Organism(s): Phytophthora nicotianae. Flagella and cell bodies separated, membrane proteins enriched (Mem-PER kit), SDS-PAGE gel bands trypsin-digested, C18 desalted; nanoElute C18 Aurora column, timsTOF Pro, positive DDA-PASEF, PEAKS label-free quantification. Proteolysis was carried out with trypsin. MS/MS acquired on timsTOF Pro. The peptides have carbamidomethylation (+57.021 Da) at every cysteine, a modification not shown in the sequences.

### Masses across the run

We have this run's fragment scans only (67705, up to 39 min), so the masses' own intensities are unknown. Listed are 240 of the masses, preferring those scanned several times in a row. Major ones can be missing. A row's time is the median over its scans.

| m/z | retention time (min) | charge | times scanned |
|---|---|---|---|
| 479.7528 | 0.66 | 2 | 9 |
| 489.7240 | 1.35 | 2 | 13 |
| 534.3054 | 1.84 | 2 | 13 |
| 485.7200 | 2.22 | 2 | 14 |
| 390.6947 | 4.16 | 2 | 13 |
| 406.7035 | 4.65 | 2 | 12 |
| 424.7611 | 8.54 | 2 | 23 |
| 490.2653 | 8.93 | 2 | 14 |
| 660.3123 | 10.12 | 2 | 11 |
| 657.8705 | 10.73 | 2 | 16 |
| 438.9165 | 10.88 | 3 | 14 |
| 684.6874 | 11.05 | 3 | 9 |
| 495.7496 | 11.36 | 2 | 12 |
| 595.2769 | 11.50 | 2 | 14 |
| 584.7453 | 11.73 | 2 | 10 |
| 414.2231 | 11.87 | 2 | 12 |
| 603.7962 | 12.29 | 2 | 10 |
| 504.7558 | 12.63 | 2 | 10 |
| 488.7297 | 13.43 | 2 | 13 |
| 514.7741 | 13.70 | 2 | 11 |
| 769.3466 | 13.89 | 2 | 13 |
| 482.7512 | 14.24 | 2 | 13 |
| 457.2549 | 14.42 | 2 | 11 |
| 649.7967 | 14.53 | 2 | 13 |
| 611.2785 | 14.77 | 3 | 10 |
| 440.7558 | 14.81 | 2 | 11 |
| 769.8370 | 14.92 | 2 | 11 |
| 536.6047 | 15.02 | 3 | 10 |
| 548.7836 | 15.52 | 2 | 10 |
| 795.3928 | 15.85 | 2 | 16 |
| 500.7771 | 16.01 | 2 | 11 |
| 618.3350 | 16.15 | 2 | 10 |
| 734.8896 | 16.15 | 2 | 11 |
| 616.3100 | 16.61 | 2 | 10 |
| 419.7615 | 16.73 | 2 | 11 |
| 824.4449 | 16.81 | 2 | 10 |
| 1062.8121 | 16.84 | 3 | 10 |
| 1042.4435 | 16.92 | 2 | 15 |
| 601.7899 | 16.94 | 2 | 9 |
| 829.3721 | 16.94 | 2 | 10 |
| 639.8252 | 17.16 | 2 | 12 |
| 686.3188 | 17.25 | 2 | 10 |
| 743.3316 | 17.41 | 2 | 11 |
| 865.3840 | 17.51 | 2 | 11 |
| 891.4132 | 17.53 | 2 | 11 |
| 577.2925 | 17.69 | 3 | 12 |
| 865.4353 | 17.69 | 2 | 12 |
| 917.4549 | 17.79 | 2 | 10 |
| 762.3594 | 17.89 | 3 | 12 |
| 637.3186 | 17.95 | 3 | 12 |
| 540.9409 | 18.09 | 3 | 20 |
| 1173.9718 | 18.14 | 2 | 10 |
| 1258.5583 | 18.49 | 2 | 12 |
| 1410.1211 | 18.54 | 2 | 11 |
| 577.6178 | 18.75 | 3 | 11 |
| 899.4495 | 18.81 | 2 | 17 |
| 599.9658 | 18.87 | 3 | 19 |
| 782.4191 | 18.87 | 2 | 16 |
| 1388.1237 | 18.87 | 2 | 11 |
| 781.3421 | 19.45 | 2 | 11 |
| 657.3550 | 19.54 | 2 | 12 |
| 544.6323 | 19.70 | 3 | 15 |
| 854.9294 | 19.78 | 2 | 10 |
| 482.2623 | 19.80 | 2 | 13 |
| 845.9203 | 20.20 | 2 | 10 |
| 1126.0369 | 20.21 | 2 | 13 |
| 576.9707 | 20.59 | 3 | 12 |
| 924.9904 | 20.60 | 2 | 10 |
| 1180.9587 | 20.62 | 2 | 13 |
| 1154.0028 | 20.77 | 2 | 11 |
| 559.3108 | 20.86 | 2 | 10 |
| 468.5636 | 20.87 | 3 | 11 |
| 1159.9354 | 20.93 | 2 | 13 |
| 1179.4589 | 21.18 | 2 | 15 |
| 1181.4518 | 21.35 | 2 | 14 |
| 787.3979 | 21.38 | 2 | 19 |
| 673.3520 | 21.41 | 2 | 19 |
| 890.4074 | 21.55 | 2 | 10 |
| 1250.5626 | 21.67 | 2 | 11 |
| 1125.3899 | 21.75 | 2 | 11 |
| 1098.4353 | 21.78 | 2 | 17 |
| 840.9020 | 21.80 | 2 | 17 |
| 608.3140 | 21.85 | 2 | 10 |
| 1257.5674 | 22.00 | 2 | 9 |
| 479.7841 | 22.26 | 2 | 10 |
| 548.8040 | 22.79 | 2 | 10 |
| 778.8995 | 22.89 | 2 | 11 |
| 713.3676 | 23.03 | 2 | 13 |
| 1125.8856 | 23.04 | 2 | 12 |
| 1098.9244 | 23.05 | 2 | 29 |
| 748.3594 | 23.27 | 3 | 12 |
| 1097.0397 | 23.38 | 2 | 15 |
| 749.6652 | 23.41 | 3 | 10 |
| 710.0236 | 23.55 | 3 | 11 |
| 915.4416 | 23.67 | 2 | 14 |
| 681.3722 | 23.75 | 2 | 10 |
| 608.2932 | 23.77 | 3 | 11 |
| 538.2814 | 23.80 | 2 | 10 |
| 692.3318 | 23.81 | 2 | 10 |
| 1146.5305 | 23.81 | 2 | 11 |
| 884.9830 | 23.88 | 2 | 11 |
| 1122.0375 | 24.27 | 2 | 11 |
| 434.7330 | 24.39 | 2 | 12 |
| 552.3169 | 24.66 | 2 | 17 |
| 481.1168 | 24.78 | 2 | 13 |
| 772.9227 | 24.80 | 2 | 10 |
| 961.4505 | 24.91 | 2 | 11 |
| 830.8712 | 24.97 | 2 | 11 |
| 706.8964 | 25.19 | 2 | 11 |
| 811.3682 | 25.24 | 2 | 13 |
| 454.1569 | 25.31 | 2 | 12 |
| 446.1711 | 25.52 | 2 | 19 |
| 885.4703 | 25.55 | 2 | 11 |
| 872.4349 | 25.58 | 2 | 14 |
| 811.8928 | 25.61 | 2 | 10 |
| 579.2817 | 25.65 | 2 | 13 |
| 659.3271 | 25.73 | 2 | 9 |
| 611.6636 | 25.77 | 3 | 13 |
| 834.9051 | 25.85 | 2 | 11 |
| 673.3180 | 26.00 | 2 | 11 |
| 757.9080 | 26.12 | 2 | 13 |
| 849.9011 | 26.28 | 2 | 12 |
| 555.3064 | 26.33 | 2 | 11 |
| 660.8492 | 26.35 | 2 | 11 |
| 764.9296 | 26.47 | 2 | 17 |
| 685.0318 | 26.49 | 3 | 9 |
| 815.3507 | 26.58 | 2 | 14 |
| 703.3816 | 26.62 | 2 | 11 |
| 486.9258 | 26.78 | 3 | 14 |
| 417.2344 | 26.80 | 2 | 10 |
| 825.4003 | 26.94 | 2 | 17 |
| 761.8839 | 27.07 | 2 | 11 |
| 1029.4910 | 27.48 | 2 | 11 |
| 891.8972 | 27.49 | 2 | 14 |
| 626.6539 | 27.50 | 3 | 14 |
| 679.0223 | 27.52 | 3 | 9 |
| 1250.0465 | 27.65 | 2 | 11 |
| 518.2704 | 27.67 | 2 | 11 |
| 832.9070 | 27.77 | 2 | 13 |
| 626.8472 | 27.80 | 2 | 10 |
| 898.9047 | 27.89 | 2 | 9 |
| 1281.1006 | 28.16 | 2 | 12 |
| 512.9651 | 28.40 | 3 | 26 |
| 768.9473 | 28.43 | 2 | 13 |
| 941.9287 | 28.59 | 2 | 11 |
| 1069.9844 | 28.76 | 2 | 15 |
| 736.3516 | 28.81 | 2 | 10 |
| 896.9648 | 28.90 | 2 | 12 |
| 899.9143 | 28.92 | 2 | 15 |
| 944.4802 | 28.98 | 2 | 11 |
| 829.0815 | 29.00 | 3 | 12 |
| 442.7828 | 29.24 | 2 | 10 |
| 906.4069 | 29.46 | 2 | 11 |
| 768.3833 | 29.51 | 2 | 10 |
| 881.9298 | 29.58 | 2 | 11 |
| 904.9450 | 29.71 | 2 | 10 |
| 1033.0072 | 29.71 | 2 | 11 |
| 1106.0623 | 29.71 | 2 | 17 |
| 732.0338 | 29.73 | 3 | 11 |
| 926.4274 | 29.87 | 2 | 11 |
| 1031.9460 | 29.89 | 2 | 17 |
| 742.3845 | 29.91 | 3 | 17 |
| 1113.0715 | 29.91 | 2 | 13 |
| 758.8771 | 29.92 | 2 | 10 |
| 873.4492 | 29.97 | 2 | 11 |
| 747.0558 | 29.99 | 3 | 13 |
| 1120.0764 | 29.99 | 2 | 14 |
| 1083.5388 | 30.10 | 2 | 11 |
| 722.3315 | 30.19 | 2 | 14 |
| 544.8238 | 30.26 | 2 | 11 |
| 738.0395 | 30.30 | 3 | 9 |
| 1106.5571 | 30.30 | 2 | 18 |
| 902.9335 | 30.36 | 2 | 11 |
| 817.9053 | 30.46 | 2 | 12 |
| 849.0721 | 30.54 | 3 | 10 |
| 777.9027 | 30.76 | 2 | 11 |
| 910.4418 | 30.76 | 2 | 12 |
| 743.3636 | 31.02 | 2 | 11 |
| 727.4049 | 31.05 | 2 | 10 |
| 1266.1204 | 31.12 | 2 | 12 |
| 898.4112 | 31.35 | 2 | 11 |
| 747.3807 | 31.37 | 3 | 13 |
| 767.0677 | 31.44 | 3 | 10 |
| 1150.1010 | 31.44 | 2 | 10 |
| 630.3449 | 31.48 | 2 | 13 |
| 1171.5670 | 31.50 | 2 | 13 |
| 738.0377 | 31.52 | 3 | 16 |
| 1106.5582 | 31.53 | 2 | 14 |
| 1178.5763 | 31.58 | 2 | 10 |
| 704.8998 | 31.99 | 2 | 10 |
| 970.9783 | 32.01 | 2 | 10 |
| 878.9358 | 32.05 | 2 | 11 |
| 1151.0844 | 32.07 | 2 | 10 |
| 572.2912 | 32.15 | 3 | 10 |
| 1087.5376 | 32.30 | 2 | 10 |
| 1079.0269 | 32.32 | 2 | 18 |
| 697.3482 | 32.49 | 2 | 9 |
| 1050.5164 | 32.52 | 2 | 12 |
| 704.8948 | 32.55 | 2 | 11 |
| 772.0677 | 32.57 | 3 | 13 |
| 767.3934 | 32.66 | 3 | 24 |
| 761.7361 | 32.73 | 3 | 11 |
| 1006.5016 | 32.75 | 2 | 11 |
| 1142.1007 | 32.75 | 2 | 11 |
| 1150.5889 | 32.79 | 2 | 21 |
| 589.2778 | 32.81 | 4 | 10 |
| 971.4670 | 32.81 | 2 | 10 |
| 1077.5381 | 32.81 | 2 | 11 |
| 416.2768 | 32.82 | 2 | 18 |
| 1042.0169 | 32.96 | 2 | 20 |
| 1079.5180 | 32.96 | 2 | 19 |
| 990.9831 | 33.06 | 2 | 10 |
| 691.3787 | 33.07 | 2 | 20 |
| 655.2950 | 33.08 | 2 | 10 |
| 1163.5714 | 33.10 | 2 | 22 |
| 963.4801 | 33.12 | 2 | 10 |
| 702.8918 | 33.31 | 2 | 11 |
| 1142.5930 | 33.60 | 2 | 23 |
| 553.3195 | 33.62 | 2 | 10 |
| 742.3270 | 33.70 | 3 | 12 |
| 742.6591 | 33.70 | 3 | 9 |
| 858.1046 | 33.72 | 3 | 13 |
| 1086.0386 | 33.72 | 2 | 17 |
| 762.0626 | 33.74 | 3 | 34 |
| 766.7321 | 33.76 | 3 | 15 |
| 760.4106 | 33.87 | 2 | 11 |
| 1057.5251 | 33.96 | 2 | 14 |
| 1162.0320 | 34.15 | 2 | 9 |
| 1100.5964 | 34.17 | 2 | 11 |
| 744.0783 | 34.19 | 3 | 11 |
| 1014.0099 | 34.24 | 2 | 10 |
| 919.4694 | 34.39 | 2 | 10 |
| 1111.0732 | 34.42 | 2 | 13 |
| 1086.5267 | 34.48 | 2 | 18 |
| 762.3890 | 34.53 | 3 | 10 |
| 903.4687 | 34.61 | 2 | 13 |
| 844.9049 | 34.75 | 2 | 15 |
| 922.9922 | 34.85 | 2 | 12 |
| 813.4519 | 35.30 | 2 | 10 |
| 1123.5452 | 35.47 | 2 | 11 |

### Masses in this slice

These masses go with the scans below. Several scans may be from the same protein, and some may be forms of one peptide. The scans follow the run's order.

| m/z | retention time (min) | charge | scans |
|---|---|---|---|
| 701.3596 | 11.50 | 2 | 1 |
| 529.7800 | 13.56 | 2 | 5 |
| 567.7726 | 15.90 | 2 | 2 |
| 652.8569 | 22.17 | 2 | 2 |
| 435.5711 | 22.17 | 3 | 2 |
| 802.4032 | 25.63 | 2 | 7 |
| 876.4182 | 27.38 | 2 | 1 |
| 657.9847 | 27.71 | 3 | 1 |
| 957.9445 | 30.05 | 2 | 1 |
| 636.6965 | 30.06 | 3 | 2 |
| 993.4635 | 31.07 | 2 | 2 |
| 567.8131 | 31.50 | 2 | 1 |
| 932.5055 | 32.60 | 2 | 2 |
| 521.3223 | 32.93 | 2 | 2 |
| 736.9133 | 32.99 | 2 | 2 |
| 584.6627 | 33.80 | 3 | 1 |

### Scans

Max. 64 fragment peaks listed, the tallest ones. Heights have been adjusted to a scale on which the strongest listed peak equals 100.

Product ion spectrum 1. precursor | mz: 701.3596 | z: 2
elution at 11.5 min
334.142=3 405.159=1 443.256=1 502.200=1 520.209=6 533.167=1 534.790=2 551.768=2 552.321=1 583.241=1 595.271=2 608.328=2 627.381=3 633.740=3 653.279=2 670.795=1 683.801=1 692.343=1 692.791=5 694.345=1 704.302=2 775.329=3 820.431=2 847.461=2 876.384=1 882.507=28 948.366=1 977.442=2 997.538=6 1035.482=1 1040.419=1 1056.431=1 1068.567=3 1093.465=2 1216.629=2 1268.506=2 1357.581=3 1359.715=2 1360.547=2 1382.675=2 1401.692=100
Leading candidate: DAFADPSAPAKPSK - high
From: Calcium-binding protein 39 (AM588_10003499, W2NZX0)
Labelled peaks: [(334.14, "b3"), (502.20, "b5-H2O"), (520.21, "b5"), (534.79, "y11^2"), (552.32, "internal PSAPAK"), (608.33, "y12^2"), (627.38, "y6"), (692.34, "p-H2O^2"), (704.30, "b7"), (775.33, "b8"), (882.51, "y9"), (997.54, "y10"), (1068.57, "y11")]

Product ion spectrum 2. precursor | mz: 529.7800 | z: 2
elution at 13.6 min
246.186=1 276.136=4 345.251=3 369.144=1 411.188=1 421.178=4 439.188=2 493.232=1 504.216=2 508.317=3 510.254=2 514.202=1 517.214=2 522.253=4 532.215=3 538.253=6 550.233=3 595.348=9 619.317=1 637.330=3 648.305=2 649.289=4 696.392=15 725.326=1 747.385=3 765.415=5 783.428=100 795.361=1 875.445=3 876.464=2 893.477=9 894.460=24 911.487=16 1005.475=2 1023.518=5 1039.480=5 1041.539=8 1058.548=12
Leading candidate: FQSTSYVVK - very high
From: Xaa-Pro dipeptidyl-peptidase C-terminal domain-containing protein (AM588_10001693, A0A0W8CVK5)
Labelled peaks: [(276.14, "b2"), (345.25, "y3"), (439.19, "internal STSY"), (508.32, "y4"), (595.35, "y5"), (696.39, "y6"), (765.42, "y7-H2O"), (783.43, "y7"), (893.48, "y8-H2O"), (894.46, "y8-NH3"), (911.49, "y8")]

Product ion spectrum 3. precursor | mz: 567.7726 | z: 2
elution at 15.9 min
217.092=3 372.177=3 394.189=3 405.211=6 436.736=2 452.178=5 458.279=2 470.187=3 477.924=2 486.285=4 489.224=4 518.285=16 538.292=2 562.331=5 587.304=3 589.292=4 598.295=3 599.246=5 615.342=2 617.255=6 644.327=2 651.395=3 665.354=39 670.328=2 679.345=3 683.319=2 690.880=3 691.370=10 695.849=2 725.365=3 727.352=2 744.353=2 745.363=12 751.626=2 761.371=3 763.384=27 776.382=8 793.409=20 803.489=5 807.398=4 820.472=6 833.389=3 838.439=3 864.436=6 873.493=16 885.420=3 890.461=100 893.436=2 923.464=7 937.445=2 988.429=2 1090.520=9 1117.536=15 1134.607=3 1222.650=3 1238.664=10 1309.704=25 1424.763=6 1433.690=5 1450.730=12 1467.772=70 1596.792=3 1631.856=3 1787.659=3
Leading candidate: EDPQFIEEK - very high
From: Calcium-binding protein 39 (AM588_10003499, W2NZX0)
Labelled peaks: [(372.18, "internal IEE"), (436.74, "y7-H2O^2"), (452.18, "b4-H2O"), (470.19, "b4"), (518.29, "y4"), (599.25, "b5-H2O"), (617.26, "b5"), (665.35, "y5"), (744.35, "internal PQFIEE"), (776.38, "y6-NH3"), (793.41, "y6"), (890.46, "y7"), (988.43, "b8")]

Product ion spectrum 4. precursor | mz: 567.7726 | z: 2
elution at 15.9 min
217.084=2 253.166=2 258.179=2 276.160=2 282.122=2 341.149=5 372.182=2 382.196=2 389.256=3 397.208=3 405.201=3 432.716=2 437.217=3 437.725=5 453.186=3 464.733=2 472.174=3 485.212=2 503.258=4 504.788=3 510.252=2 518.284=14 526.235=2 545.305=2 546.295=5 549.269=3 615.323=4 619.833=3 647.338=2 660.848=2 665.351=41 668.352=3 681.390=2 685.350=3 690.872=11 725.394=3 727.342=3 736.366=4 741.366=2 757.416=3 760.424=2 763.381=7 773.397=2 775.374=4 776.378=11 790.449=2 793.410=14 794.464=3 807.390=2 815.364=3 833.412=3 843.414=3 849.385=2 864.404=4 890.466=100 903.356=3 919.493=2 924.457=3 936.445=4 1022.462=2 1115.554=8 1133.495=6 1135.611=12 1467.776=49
The same precursor as scan 3 and at about the same time. Recurring here: scan 3's y4, y5, y6 and y7.
Leading candidate: EDPQFIEEK - very high
From: Calcium-binding protein 39 (AM588_10003499, W2NZX0)
Labelled peaks: [(217.08, "a2"), (276.16, "y2"), (341.15, "internal DPQ"), (397.21, "y6^2"), (405.20, "y3"), (437.22, "y7-NH3^2"), (503.26, "y8^2"), (518.28, "y4"), (647.34, "y5-H2O"), (665.35, "y5"), (776.38, "y6-NH3"), (793.41, "y6"), (890.47, "y7")]

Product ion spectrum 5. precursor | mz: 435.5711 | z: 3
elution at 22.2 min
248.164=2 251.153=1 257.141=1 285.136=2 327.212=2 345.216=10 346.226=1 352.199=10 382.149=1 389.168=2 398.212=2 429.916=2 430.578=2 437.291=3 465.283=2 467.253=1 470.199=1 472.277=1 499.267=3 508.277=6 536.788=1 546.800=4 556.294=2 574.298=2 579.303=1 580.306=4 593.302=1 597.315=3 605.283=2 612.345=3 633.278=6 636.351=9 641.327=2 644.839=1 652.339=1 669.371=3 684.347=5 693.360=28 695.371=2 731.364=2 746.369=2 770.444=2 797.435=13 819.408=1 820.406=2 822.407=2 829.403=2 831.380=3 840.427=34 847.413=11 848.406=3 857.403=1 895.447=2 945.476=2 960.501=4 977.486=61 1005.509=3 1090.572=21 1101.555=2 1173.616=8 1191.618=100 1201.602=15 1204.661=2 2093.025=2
Leading candidate: LTIHFGGAYPTK - very high
From: Xaa-Pro dipeptidyl-peptidase C-terminal domain-containing protein (AM588_10001693, A0A0W8CVK5)
Labelled peaks: [(248.16, "y2"), (251.15, "internal IH"), (257.14, "internal HF-CO"), (285.14, "internal HF"), (345.22, "y3"), (352.20, "internal TIH"), (437.29, "a4"), (465.28, "b4"), (499.27, "internal TIHF"), (508.28, "y4"), (536.79, "y10-H2O^2"), (579.30, "y5"), (612.35, "b5"), (669.37, "b6"), (693.36, "y7"), (797.44, "b8"), (822.41, "y8-H2O"), (840.43, "y8"), (960.50, "b9"), (977.49, "y9"), (1090.57, "y10"), (1173.62, "y11-H2O"), (1191.62, "y11")]

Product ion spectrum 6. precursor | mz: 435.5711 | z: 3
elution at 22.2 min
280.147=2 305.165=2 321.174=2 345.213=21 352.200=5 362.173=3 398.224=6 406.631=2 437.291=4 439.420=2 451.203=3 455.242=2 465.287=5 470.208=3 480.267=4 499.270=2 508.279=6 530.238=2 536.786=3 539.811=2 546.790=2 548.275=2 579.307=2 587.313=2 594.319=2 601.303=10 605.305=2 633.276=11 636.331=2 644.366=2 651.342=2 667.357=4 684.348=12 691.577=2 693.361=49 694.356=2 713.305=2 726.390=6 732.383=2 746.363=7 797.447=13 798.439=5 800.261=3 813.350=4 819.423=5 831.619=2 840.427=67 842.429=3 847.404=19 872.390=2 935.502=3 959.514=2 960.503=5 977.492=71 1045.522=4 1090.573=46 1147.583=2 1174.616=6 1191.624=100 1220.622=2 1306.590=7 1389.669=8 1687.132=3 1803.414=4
The same precursor as scan 5 and at about the same time. Recurring here: scan 5's y3, y4, y5, y7, y8, y9, y10 and y11.
Leading candidate: LTIHFGGAYPTK - very high
From: Xaa-Pro dipeptidyl-peptidase C-terminal domain-containing protein (AM588_10001693, A0A0W8CVK5)
Labelled peaks: [(345.21, "y3"), (352.20, "internal TIH"), (362.17, "internal YPT"), (437.29, "a4"), (455.24, "internal IHFG"), (465.29, "b4"), (499.27, "internal TIHF"), (508.28, "y4"), (536.79, "y10-H2O^2"), (579.31, "y5"), (587.31, "y11-H2O^2"), (636.33, "y6"), (693.36, "y7"), (726.39, "b7"), (840.43, "y8"), (960.50, "b9"), (977.49, "y9"), (1090.57, "y10"), (1191.62, "y11")]

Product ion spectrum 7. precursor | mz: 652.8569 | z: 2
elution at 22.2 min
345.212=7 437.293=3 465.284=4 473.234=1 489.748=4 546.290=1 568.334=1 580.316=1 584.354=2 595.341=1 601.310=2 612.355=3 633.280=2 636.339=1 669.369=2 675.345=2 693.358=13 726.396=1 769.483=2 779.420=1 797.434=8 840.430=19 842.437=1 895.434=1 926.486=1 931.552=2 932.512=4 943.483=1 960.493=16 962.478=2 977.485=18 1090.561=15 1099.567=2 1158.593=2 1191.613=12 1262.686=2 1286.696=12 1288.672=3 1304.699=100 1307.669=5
The same neutral mass as scan 5, in a different charge state and at about the same time. The peaks in common include scan 5's b8, b9, y3, y7, y8, y9, y10 and y11.
Leading candidate: LTIHFGGAYPTK - very high
From: Xaa-Pro dipeptidyl-peptidase C-terminal domain-containing protein (AM588_10001693, A0A0W8CVK5)
Labelled peaks: [(345.21, "y3"), (465.28, "b4"), (584.35, "a5"), (612.36, "b5"), (636.34, "y6"), (669.37, "b6"), (675.35, "y7-H2O"), (693.36, "y7"), (726.40, "b7"), (779.42, "b8-H2O"), (797.43, "b8"), (840.43, "y8"), (960.49, "b9"), (977.49, "y9"), (1090.56, "y10"), (1158.59, "b11"), (1191.61, "y11"), (1304.70, "p")]

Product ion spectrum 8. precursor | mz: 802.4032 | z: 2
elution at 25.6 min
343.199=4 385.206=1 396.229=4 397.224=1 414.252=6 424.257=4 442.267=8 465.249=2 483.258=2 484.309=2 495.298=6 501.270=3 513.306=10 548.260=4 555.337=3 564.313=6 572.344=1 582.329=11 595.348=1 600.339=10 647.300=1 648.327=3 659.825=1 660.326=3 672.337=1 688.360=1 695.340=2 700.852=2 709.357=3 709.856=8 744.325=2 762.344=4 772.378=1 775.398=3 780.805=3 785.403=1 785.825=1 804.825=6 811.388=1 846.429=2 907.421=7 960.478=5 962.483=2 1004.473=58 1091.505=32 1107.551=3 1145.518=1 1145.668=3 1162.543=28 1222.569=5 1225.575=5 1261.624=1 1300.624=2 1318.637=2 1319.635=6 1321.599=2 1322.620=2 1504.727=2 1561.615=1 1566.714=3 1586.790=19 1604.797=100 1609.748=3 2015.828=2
Leading candidate: VSVGVASPPDFGSAGEK - very high
From: Xaa-Pro dipeptidyl-peptidase C-terminal domain-containing protein (AM588_10001693, A0A0W8CVK5)
Labelled peaks: [(343.20, "b4"), (424.26, "b5-H2O"), (442.27, "b5"), (495.30, "b6-H2O"), (513.31, "b6"), (572.34, "a7"), (582.33, "b7-H2O"), (600.34, "b7"), (659.83, "y14^2"), (695.34, "y7"), (709.36, "y15^2"), (907.42, "y9"), (1004.47, "y10"), (1091.51, "y11"), (1145.52, "y12-NH3"), (1162.54, "y12"), (1261.62, "y13"), (1300.62, "y14-H2O"), (1318.64, "y14"), (1504.73, "y16")]

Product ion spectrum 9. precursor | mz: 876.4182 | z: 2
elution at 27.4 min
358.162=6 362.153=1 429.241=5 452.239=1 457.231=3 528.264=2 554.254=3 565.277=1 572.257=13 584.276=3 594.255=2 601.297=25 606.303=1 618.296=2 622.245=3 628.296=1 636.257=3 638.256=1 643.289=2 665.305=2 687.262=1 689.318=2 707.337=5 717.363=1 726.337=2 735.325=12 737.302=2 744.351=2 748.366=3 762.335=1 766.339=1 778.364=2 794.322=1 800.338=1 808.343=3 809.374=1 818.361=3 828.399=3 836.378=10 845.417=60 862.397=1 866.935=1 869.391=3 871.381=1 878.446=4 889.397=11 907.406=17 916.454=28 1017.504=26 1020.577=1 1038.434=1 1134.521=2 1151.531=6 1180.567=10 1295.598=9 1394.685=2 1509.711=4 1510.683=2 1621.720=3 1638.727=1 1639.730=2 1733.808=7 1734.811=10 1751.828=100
Leading candidate: LEDVDYTAPFPNENK - very high
From: Xaa-Pro dipeptidyl-peptidase C-terminal domain-containing protein (AM588_10001693, A0A0W8CVK5)
Labelled peaks: [(358.16, "b3"), (457.23, "b4"), (554.25, "b5-H2O"), (572.26, "b5"), (584.28, "y5-NH3"), (601.30, "y5"), (689.32, "y12-NH3^2"), (735.33, "b6"), (748.37, "y6"), (818.36, "b7-H2O"), (828.40, "y7-NH3"), (836.38, "b7"), (845.42, "y7"), (889.40, "b8-H2O"), (907.41, "b8"), (916.45, "y8"), (1017.50, "y9"), (1151.53, "b10"), (1180.57, "y10"), (1295.60, "y11"), (1509.71, "y13"), (1621.72, "y14-NH3"), (1638.73, "y14"), (1639.73, "y14 13C"), (1751.83, "p")]

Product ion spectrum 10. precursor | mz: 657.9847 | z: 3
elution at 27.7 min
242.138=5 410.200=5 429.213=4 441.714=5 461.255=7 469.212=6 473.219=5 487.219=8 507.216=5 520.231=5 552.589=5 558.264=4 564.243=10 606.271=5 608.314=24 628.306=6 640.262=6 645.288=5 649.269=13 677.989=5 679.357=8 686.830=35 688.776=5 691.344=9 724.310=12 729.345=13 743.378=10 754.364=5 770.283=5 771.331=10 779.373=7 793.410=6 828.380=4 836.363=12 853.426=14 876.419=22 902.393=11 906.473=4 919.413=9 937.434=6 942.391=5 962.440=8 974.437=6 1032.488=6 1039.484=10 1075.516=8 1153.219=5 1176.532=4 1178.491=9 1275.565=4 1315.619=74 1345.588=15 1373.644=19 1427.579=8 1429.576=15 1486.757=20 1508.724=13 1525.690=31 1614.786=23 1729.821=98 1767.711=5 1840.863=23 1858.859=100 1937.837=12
Leading candidate: IEDELPVHYFTMAHNR - very high
From: Xaa-Pro dipeptidyl-peptidase C-terminal domain-containing protein (AM588_10001693, A0A0W8CVK5)
Labelled peaks: [(628.31, "y5"), (686.83, "y11^2"), (729.35, "y6"), (743.38, "y12^2"), (876.42, "y7"), (1039.48, "y8"), (1176.53, "y9"), (1614.79, "y13"), (1729.82, "y14"), (1840.86, "y15-H2O"), (1858.86, "y15")]

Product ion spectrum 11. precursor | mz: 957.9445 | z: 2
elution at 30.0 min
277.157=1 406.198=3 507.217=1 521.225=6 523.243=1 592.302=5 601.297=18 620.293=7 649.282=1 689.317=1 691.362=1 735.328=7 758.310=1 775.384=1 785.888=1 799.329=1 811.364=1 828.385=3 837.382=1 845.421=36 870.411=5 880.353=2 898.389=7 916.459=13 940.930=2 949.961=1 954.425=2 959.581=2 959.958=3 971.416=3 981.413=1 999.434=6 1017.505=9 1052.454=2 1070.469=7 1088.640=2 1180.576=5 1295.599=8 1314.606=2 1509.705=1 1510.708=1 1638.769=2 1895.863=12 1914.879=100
Relative to scan 9, this peptide measures about 163.05 Da heavier. Recurring here: that scan's y5, y7, y8, y9, y10, y11 and y13. Shifted by that mass: that scan's b3 to 521.23 (b4 here), b4 to 620.29 (b5 here), b6 to 898.39 (b7 here), b7 to 999.43 (b8 here), b8 to 1070.47 (b9 here).
Leading candidate: YLEDVDYTAPFPNENK - very high
From: Xaa-Pro dipeptidyl-peptidase C-terminal domain-containing protein (AM588_10001693, A0A0W8CVK5)
Labelled peaks: [(277.16, "b2"), (406.20, "b3"), (521.23, "b4"), (592.30, "a5"), (601.30, "y5"), (620.29, "b5"), (689.32, "y12-NH3^2"), (735.33, "b6"), (811.36, "y14-NH3^2"), (828.39, "y7-NH3"), (845.42, "y7"), (898.39, "b7"), (916.46, "y8"), (981.41, "b8-H2O"), (999.43, "b8"), (1017.51, "y9"), (1052.45, "b9-H2O"), (1070.47, "b9"), (1180.58, "y10"), (1295.60, "y11"), (1314.61, "b11"), (1509.71, "y13"), (1510.71, "y13 13C"), (1638.77, "y14"), (1914.88, "p")]

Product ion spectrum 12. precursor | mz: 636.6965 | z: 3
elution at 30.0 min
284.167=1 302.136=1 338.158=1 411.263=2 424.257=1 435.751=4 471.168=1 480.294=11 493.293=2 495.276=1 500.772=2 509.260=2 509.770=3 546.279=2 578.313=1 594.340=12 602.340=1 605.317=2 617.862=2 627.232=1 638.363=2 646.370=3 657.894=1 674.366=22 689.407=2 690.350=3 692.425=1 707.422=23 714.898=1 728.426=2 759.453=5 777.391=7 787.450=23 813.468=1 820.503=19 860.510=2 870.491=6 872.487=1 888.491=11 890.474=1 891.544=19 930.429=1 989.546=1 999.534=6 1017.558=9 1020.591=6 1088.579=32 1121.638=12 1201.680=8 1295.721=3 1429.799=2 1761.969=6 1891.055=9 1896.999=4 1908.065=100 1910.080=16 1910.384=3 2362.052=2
Leading candidate: RPGVTYITEALLNPVHK - very high
From: Xaa-Pro dipeptidyl-peptidase C-terminal domain-containing protein (AM588_10001693, A0A0W8CVK5)
Labelled peaks: [(302.14, "internal TEA"), (424.26, "internal LNPV"), (435.75, "b8-H2O^2"), (480.29, "y4"), (493.29, "b5-H2O"), (594.34, "y5"), (617.86, "y11^2"), (646.37, "a6"), (674.37, "b6"), (707.42, "y6"), (714.90, "b13^2"), (759.45, "a7"), (787.45, "b7"), (820.50, "y7"), (870.49, "b8-H2O"), (872.49, "b16-H2O^2"), (888.49, "b8"), (891.54, "y8"), (999.53, "b9-H2O"), (1020.59, "y9"), (1088.58, "b10"), (1121.64, "y10"), (1201.68, "b11"), (1761.97, "b16"), (1908.07, "p")]

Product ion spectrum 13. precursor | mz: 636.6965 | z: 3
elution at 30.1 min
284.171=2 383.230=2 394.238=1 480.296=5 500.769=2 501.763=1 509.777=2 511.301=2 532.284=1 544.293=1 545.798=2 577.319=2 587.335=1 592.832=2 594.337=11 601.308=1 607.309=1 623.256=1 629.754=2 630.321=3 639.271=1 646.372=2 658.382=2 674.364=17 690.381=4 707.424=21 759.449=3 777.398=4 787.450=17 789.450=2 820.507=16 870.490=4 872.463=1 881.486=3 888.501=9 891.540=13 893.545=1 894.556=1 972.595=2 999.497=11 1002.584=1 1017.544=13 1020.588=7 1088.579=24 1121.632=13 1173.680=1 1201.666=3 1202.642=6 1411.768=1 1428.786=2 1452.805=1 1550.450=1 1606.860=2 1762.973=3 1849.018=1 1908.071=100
Same precursor as scan 12 and at about the same time. Recurring here: that scan's b11, y4, y5, y6, y7, y8, y9 and y10.
Leading candidate: RPGVTYITEALLNPVHK - very high
From: Xaa-Pro dipeptidyl-peptidase C-terminal domain-containing protein (AM588_10001693, A0A0W8CVK5)
Labelled peaks: [(284.17, "y2"), (480.30, "y4"), (511.30, "b5"), (577.32, "y5-NH3"), (594.34, "y5"), (646.37, "a6"), (674.36, "b6"), (707.42, "y6"), (759.45, "a7"), (787.45, "b7"), (820.51, "y7"), (870.49, "b8-H2O"), (881.49, "b16^2"), (888.50, "b8"), (891.54, "y8"), (1002.58, "y9-H2O"), (1017.54, "b9"), (1020.59, "y9"), (1088.58, "b10"), (1121.63, "y10"), (1201.67, "b11"), (1411.77, "b13-NH3"), (1428.79, "b13"), (1908.07, "p")]

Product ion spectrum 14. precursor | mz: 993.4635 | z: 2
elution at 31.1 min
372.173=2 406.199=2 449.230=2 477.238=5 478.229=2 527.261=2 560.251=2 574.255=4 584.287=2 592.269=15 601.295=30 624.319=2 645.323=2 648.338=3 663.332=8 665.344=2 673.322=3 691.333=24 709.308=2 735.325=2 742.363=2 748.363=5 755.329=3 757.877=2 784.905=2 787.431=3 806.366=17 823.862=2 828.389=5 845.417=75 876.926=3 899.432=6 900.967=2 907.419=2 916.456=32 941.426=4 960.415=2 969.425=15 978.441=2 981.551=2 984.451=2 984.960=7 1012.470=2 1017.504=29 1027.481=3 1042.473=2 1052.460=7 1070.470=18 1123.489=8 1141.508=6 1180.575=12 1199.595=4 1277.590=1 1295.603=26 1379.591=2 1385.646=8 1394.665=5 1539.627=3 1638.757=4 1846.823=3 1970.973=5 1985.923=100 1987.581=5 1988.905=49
Compared with scan 11, this peptide measures about 71.04 Da heavier. Recurring here: scan 11's y5, y7, y8, y9, y10, y11 and y14. Shifted by that mass: that scan's b3 to 477.24 (b4 here), b4 to 592.27 (b5 here), b5 to 691.33 (b6 here), b6 to 806.37 (b7 here), b7 to 969.43 (b8 here).
Leading candidate: AYLEDVDYTAPFPNENK - very high
From: Xaa-Pro dipeptidyl-peptidase C-terminal domain-containing protein (AM588_10001693, A0A0W8CVK5)
Labelled peaks: [(406.20, "internal YLE"), (477.24, "b4"), (574.26, "b5-H2O"), (592.27, "b5"), (601.30, "y5"), (673.32, "b6-H2O"), (691.33, "b6"), (748.36, "y6"), (806.37, "b7"), (828.39, "y7-NH3"), (845.42, "y7"), (899.43, "y8-NH3"), (916.46, "y8"), (941.43, "a8"), (969.43, "b8"), (984.45, "p-H2O^2"), (984.96, "p-NH3^2"), (1017.50, "y9"), (1042.47, "a9"), (1052.46, "b9-H2O"), (1070.47, "b9"), (1123.49, "b10-H2O"), (1141.51, "b10"), (1180.58, "y10"), (1277.59, "y11-H2O"), (1295.60, "y11"), (1385.65, "b12"), (1394.67, "y12"), (1638.76, "y14"), (1985.92, "p")]

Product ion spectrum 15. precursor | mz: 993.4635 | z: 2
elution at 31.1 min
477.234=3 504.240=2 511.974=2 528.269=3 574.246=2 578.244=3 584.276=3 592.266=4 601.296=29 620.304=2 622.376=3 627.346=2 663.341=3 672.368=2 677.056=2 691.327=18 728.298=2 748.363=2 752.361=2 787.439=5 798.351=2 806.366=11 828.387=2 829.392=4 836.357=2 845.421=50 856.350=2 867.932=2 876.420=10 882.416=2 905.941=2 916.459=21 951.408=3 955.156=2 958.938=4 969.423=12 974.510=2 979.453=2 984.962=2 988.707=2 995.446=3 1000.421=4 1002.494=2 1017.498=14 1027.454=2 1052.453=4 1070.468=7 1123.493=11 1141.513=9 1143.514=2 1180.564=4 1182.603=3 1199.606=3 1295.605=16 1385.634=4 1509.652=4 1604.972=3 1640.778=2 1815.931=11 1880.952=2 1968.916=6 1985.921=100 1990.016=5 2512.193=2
Same precursor as scan 14 and at about the same time. Shared peaks include that scan's b12, y5, y6, y7, y8, y9, y10 and y11.
Leading candidate: AYLEDVDYTAPFPNENK - very high
From: Xaa-Pro dipeptidyl-peptidase C-terminal domain-containing protein (AM588_10001693, A0A0W8CVK5)
Labelled peaks: [(477.23, "b4"), (504.24, "y4"), (574.25, "b5-H2O"), (584.28, "y5-NH3"), (592.27, "b5"), (601.30, "y5"), (663.34, "a6"), (691.33, "b6"), (748.36, "y6"), (806.37, "b7"), (828.39, "y7-NH3"), (845.42, "y7"), (876.42, "y15^2"), (916.46, "y8"), (951.41, "b8-H2O"), (969.42, "b8"), (984.96, "p-NH3^2"), (1017.50, "y9"), (1052.45, "b9-H2O"), (1070.47, "b9"), (1123.49, "b10-H2O"), (1141.51, "b10"), (1180.56, "y10"), (1295.61, "y11"), (1385.63, "b12"), (1985.92, "p")]

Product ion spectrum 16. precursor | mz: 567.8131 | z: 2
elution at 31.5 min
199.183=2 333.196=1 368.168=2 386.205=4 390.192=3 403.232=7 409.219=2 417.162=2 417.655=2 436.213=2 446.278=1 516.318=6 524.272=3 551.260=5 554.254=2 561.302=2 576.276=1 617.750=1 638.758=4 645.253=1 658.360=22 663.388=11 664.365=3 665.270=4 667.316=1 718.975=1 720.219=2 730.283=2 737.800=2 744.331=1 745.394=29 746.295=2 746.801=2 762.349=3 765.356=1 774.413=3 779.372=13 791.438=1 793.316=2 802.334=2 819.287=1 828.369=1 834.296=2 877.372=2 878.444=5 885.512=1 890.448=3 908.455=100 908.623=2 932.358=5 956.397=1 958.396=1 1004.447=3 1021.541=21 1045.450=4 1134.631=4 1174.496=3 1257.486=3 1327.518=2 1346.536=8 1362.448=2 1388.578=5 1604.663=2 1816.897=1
Leading candidate: ILYSPDLWK - very high
From: Calcium-binding protein 39 (AM588_10003499, W2NZX0)
Labelled peaks: [(199.18, "a2"), (333.20, "y2"), (446.28, "y3"), (561.30, "y4"), (658.36, "y5"), (745.39, "y6"), (890.45, "y7-H2O"), (908.46, "y7"), (1021.54, "y8"), (1134.63, "p")]

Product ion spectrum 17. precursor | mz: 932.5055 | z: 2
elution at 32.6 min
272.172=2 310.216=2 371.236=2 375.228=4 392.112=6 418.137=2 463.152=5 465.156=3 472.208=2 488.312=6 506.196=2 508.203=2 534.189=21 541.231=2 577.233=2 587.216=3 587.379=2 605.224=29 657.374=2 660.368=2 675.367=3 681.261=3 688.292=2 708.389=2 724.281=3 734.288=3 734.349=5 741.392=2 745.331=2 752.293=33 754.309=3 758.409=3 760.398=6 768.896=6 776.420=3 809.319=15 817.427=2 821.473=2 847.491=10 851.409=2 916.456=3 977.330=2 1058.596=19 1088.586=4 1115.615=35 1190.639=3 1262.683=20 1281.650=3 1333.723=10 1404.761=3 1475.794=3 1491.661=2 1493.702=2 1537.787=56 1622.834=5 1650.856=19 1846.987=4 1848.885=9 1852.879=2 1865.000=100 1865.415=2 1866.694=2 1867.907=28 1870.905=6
Leading candidate: LTLPSYTGVYNANVVPR - high
From: Xaa-Pro dipeptidyl-peptidase C-terminal domain-containing protein (AM588_10001693, A0A0W8CVK5)
Labelled peaks: [(272.17, "y2"), (310.22, "b3-H2O"), (675.37, "b6"), (758.41, "b7-H2O"), (768.90, "y14^2"), (776.42, "b7"), (1088.59, "y10")]

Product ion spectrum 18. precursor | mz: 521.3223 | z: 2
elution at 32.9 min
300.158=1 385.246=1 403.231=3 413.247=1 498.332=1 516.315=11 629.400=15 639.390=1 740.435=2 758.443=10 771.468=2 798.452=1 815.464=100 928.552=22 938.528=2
Leading candidate: LLGEILLDR - high
From: Calcium-binding protein 39 (AM588_10003499, W2NZX0)
Labelled peaks: [(300.16, "internal LGE"), (403.23, "y3"), (516.32, "y4"), (629.40, "y5"), (740.44, "y6-H2O"), (758.44, "y6"), (815.46, "y7"), (928.55, "y8")]

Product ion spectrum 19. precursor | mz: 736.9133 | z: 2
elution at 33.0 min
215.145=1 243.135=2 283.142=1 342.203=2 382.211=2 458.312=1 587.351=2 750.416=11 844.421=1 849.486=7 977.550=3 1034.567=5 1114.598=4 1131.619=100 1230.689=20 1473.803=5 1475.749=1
Leading candidate: EIVPGQVYEAVLR - very high
From: Xaa-Pro dipeptidyl-peptidase C-terminal domain-containing protein (AM588_10001693, A0A0W8CVK5)
Labelled peaks: [(243.14, "b2"), (283.14, "internal PGQ"), (342.20, "b3"), (382.21, "internal VPGQ"), (458.31, "y4"), (587.35, "y5"), (750.42, "y6"), (849.49, "y7"), (977.55, "y8"), (1034.57, "y9"), (1114.60, "y10-NH3"), (1131.62, "y10"), (1230.69, "y11")]

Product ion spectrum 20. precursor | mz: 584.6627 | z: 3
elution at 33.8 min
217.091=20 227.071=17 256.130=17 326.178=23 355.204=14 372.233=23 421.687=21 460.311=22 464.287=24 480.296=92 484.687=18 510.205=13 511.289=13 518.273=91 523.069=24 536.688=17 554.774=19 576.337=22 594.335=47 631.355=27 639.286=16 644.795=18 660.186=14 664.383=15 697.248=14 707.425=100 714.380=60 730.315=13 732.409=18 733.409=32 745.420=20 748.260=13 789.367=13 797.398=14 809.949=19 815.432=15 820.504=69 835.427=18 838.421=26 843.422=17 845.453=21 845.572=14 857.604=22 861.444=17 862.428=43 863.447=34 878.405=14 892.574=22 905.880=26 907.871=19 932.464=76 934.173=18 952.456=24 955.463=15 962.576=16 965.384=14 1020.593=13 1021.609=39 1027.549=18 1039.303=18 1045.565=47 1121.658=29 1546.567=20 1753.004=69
Compared with scan 12, this peptide measures about 156.10 Da lighter. Shared peaks include scan 12's y4, y5, y6, y7, y9 and y10. Shifted by that mass: that scan's b6 to 518.27 (b5 here), b7 to 631.36 (b6 here), b10 to 932.46 (b9 here), b11 to 1045.57 (b10 here).
Leading candidate: PGVTYITEALLNPVHK - very high
From: Xaa-Pro dipeptidyl-peptidase C-terminal domain-containing protein (AM588_10001693, A0A0W8CVK5)
Labelled peaks: [(355.20, "b4"), (480.30, "y4"), (518.27, "b5"), (594.34, "y5"), (631.36, "b6"), (707.43, "y6"), (714.38, "b7-H2O"), (732.41, "b7"), (820.50, "y7"), (843.42, "b8-H2O"), (861.44, "b8"), (932.46, "b9"), (1020.59, "y9"), (1027.55, "b10-H2O"), (1045.57, "b10"), (1121.66, "y10")]

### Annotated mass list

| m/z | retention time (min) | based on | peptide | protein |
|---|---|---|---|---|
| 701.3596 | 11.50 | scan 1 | DAFADPSAPAKPSK | Calcium-binding protein 39 (W2NZX0) |
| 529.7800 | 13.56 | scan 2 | FQSTSYVVK | Xaa-Pro dipeptidyl-peptidase C-terminal domain-containing protein (A0A0W8CVK5) |
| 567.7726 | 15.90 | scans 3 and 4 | EDPQFIEEK | Calcium-binding protein 39 (W2NZX0) |
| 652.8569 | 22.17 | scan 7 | LTIHFGGAYPTK | Xaa-Pro dipeptidyl-peptidase C-terminal domain-containing protein (A0A0W8CVK5) |
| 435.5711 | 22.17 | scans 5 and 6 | LTIHFGGAYPTK | Xaa-Pro dipeptidyl-peptidase C-terminal domain-containing protein (A0A0W8CVK5) |
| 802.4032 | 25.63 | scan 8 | VSVGVASPPDFGSAGEK | Xaa-Pro dipeptidyl-peptidase C-terminal domain-containing protein (A0A0W8CVK5) |
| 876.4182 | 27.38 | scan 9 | LEDVDYTAPFPNENK | Xaa-Pro dipeptidyl-peptidase C-terminal domain-containing protein (A0A0W8CVK5) |
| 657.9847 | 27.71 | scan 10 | IEDELPVHYFTMAHNR | Xaa-Pro dipeptidyl-peptidase C-terminal domain-containing protein (A0A0W8CVK5) |
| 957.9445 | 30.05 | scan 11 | YLEDVDYTAPFPNENK | Xaa-Pro dipeptidyl-peptidase C-terminal domain-containing protein (A0A0W8CVK5) |
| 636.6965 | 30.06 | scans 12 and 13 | RPGVTYITEALLNPVHK | Xaa-Pro dipeptidyl-peptidase C-terminal domain-containing protein (A0A0W8CVK5) |
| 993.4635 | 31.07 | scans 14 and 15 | AYLEDVDYTAPFPNENK | Xaa-Pro dipeptidyl-peptidase C-terminal domain-containing protein (A0A0W8CVK5) |
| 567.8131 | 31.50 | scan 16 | ILYSPDLWK | Calcium-binding protein 39 (W2NZX0) |
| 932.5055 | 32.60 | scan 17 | LTLPSYTGVYNANVVPR | Xaa-Pro dipeptidyl-peptidase C-terminal domain-containing protein (A0A0W8CVK5) |
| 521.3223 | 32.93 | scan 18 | LLGEILLDR | Calcium-binding protein 39 (W2NZX0) |
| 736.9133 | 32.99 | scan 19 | EIVPGQVYEAVLR | Xaa-Pro dipeptidyl-peptidase C-terminal domain-containing protein (A0A0W8CVK5) |
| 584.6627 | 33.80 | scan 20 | PGVTYITEALLNPVHK | Xaa-Pro dipeptidyl-peptidase C-terminal domain-containing protein (A0A0W8CVK5) |

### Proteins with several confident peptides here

- Scans 1, 3, 4, 16 and 18: 4 peptides of Calcium-binding protein 39 (AM588_10003499, W2NZX0). These scans cover residues 19-32, 154-162, 227-235 and 335-343 of its 372 residues.
- Scans 2, 5, 6, 7, 8, 9, 10, 11, 12, 13, 14, 15, 17, 19 and 20: 11 peptides of Xaa-Pro dipeptidyl-peptidase C-terminal domain-containing protein (AM588_10001693, A0A0W8CVK5). These scans cover residues 450-465, 575-608, 626-647, 654-670 and 675-703 of its 740 residues.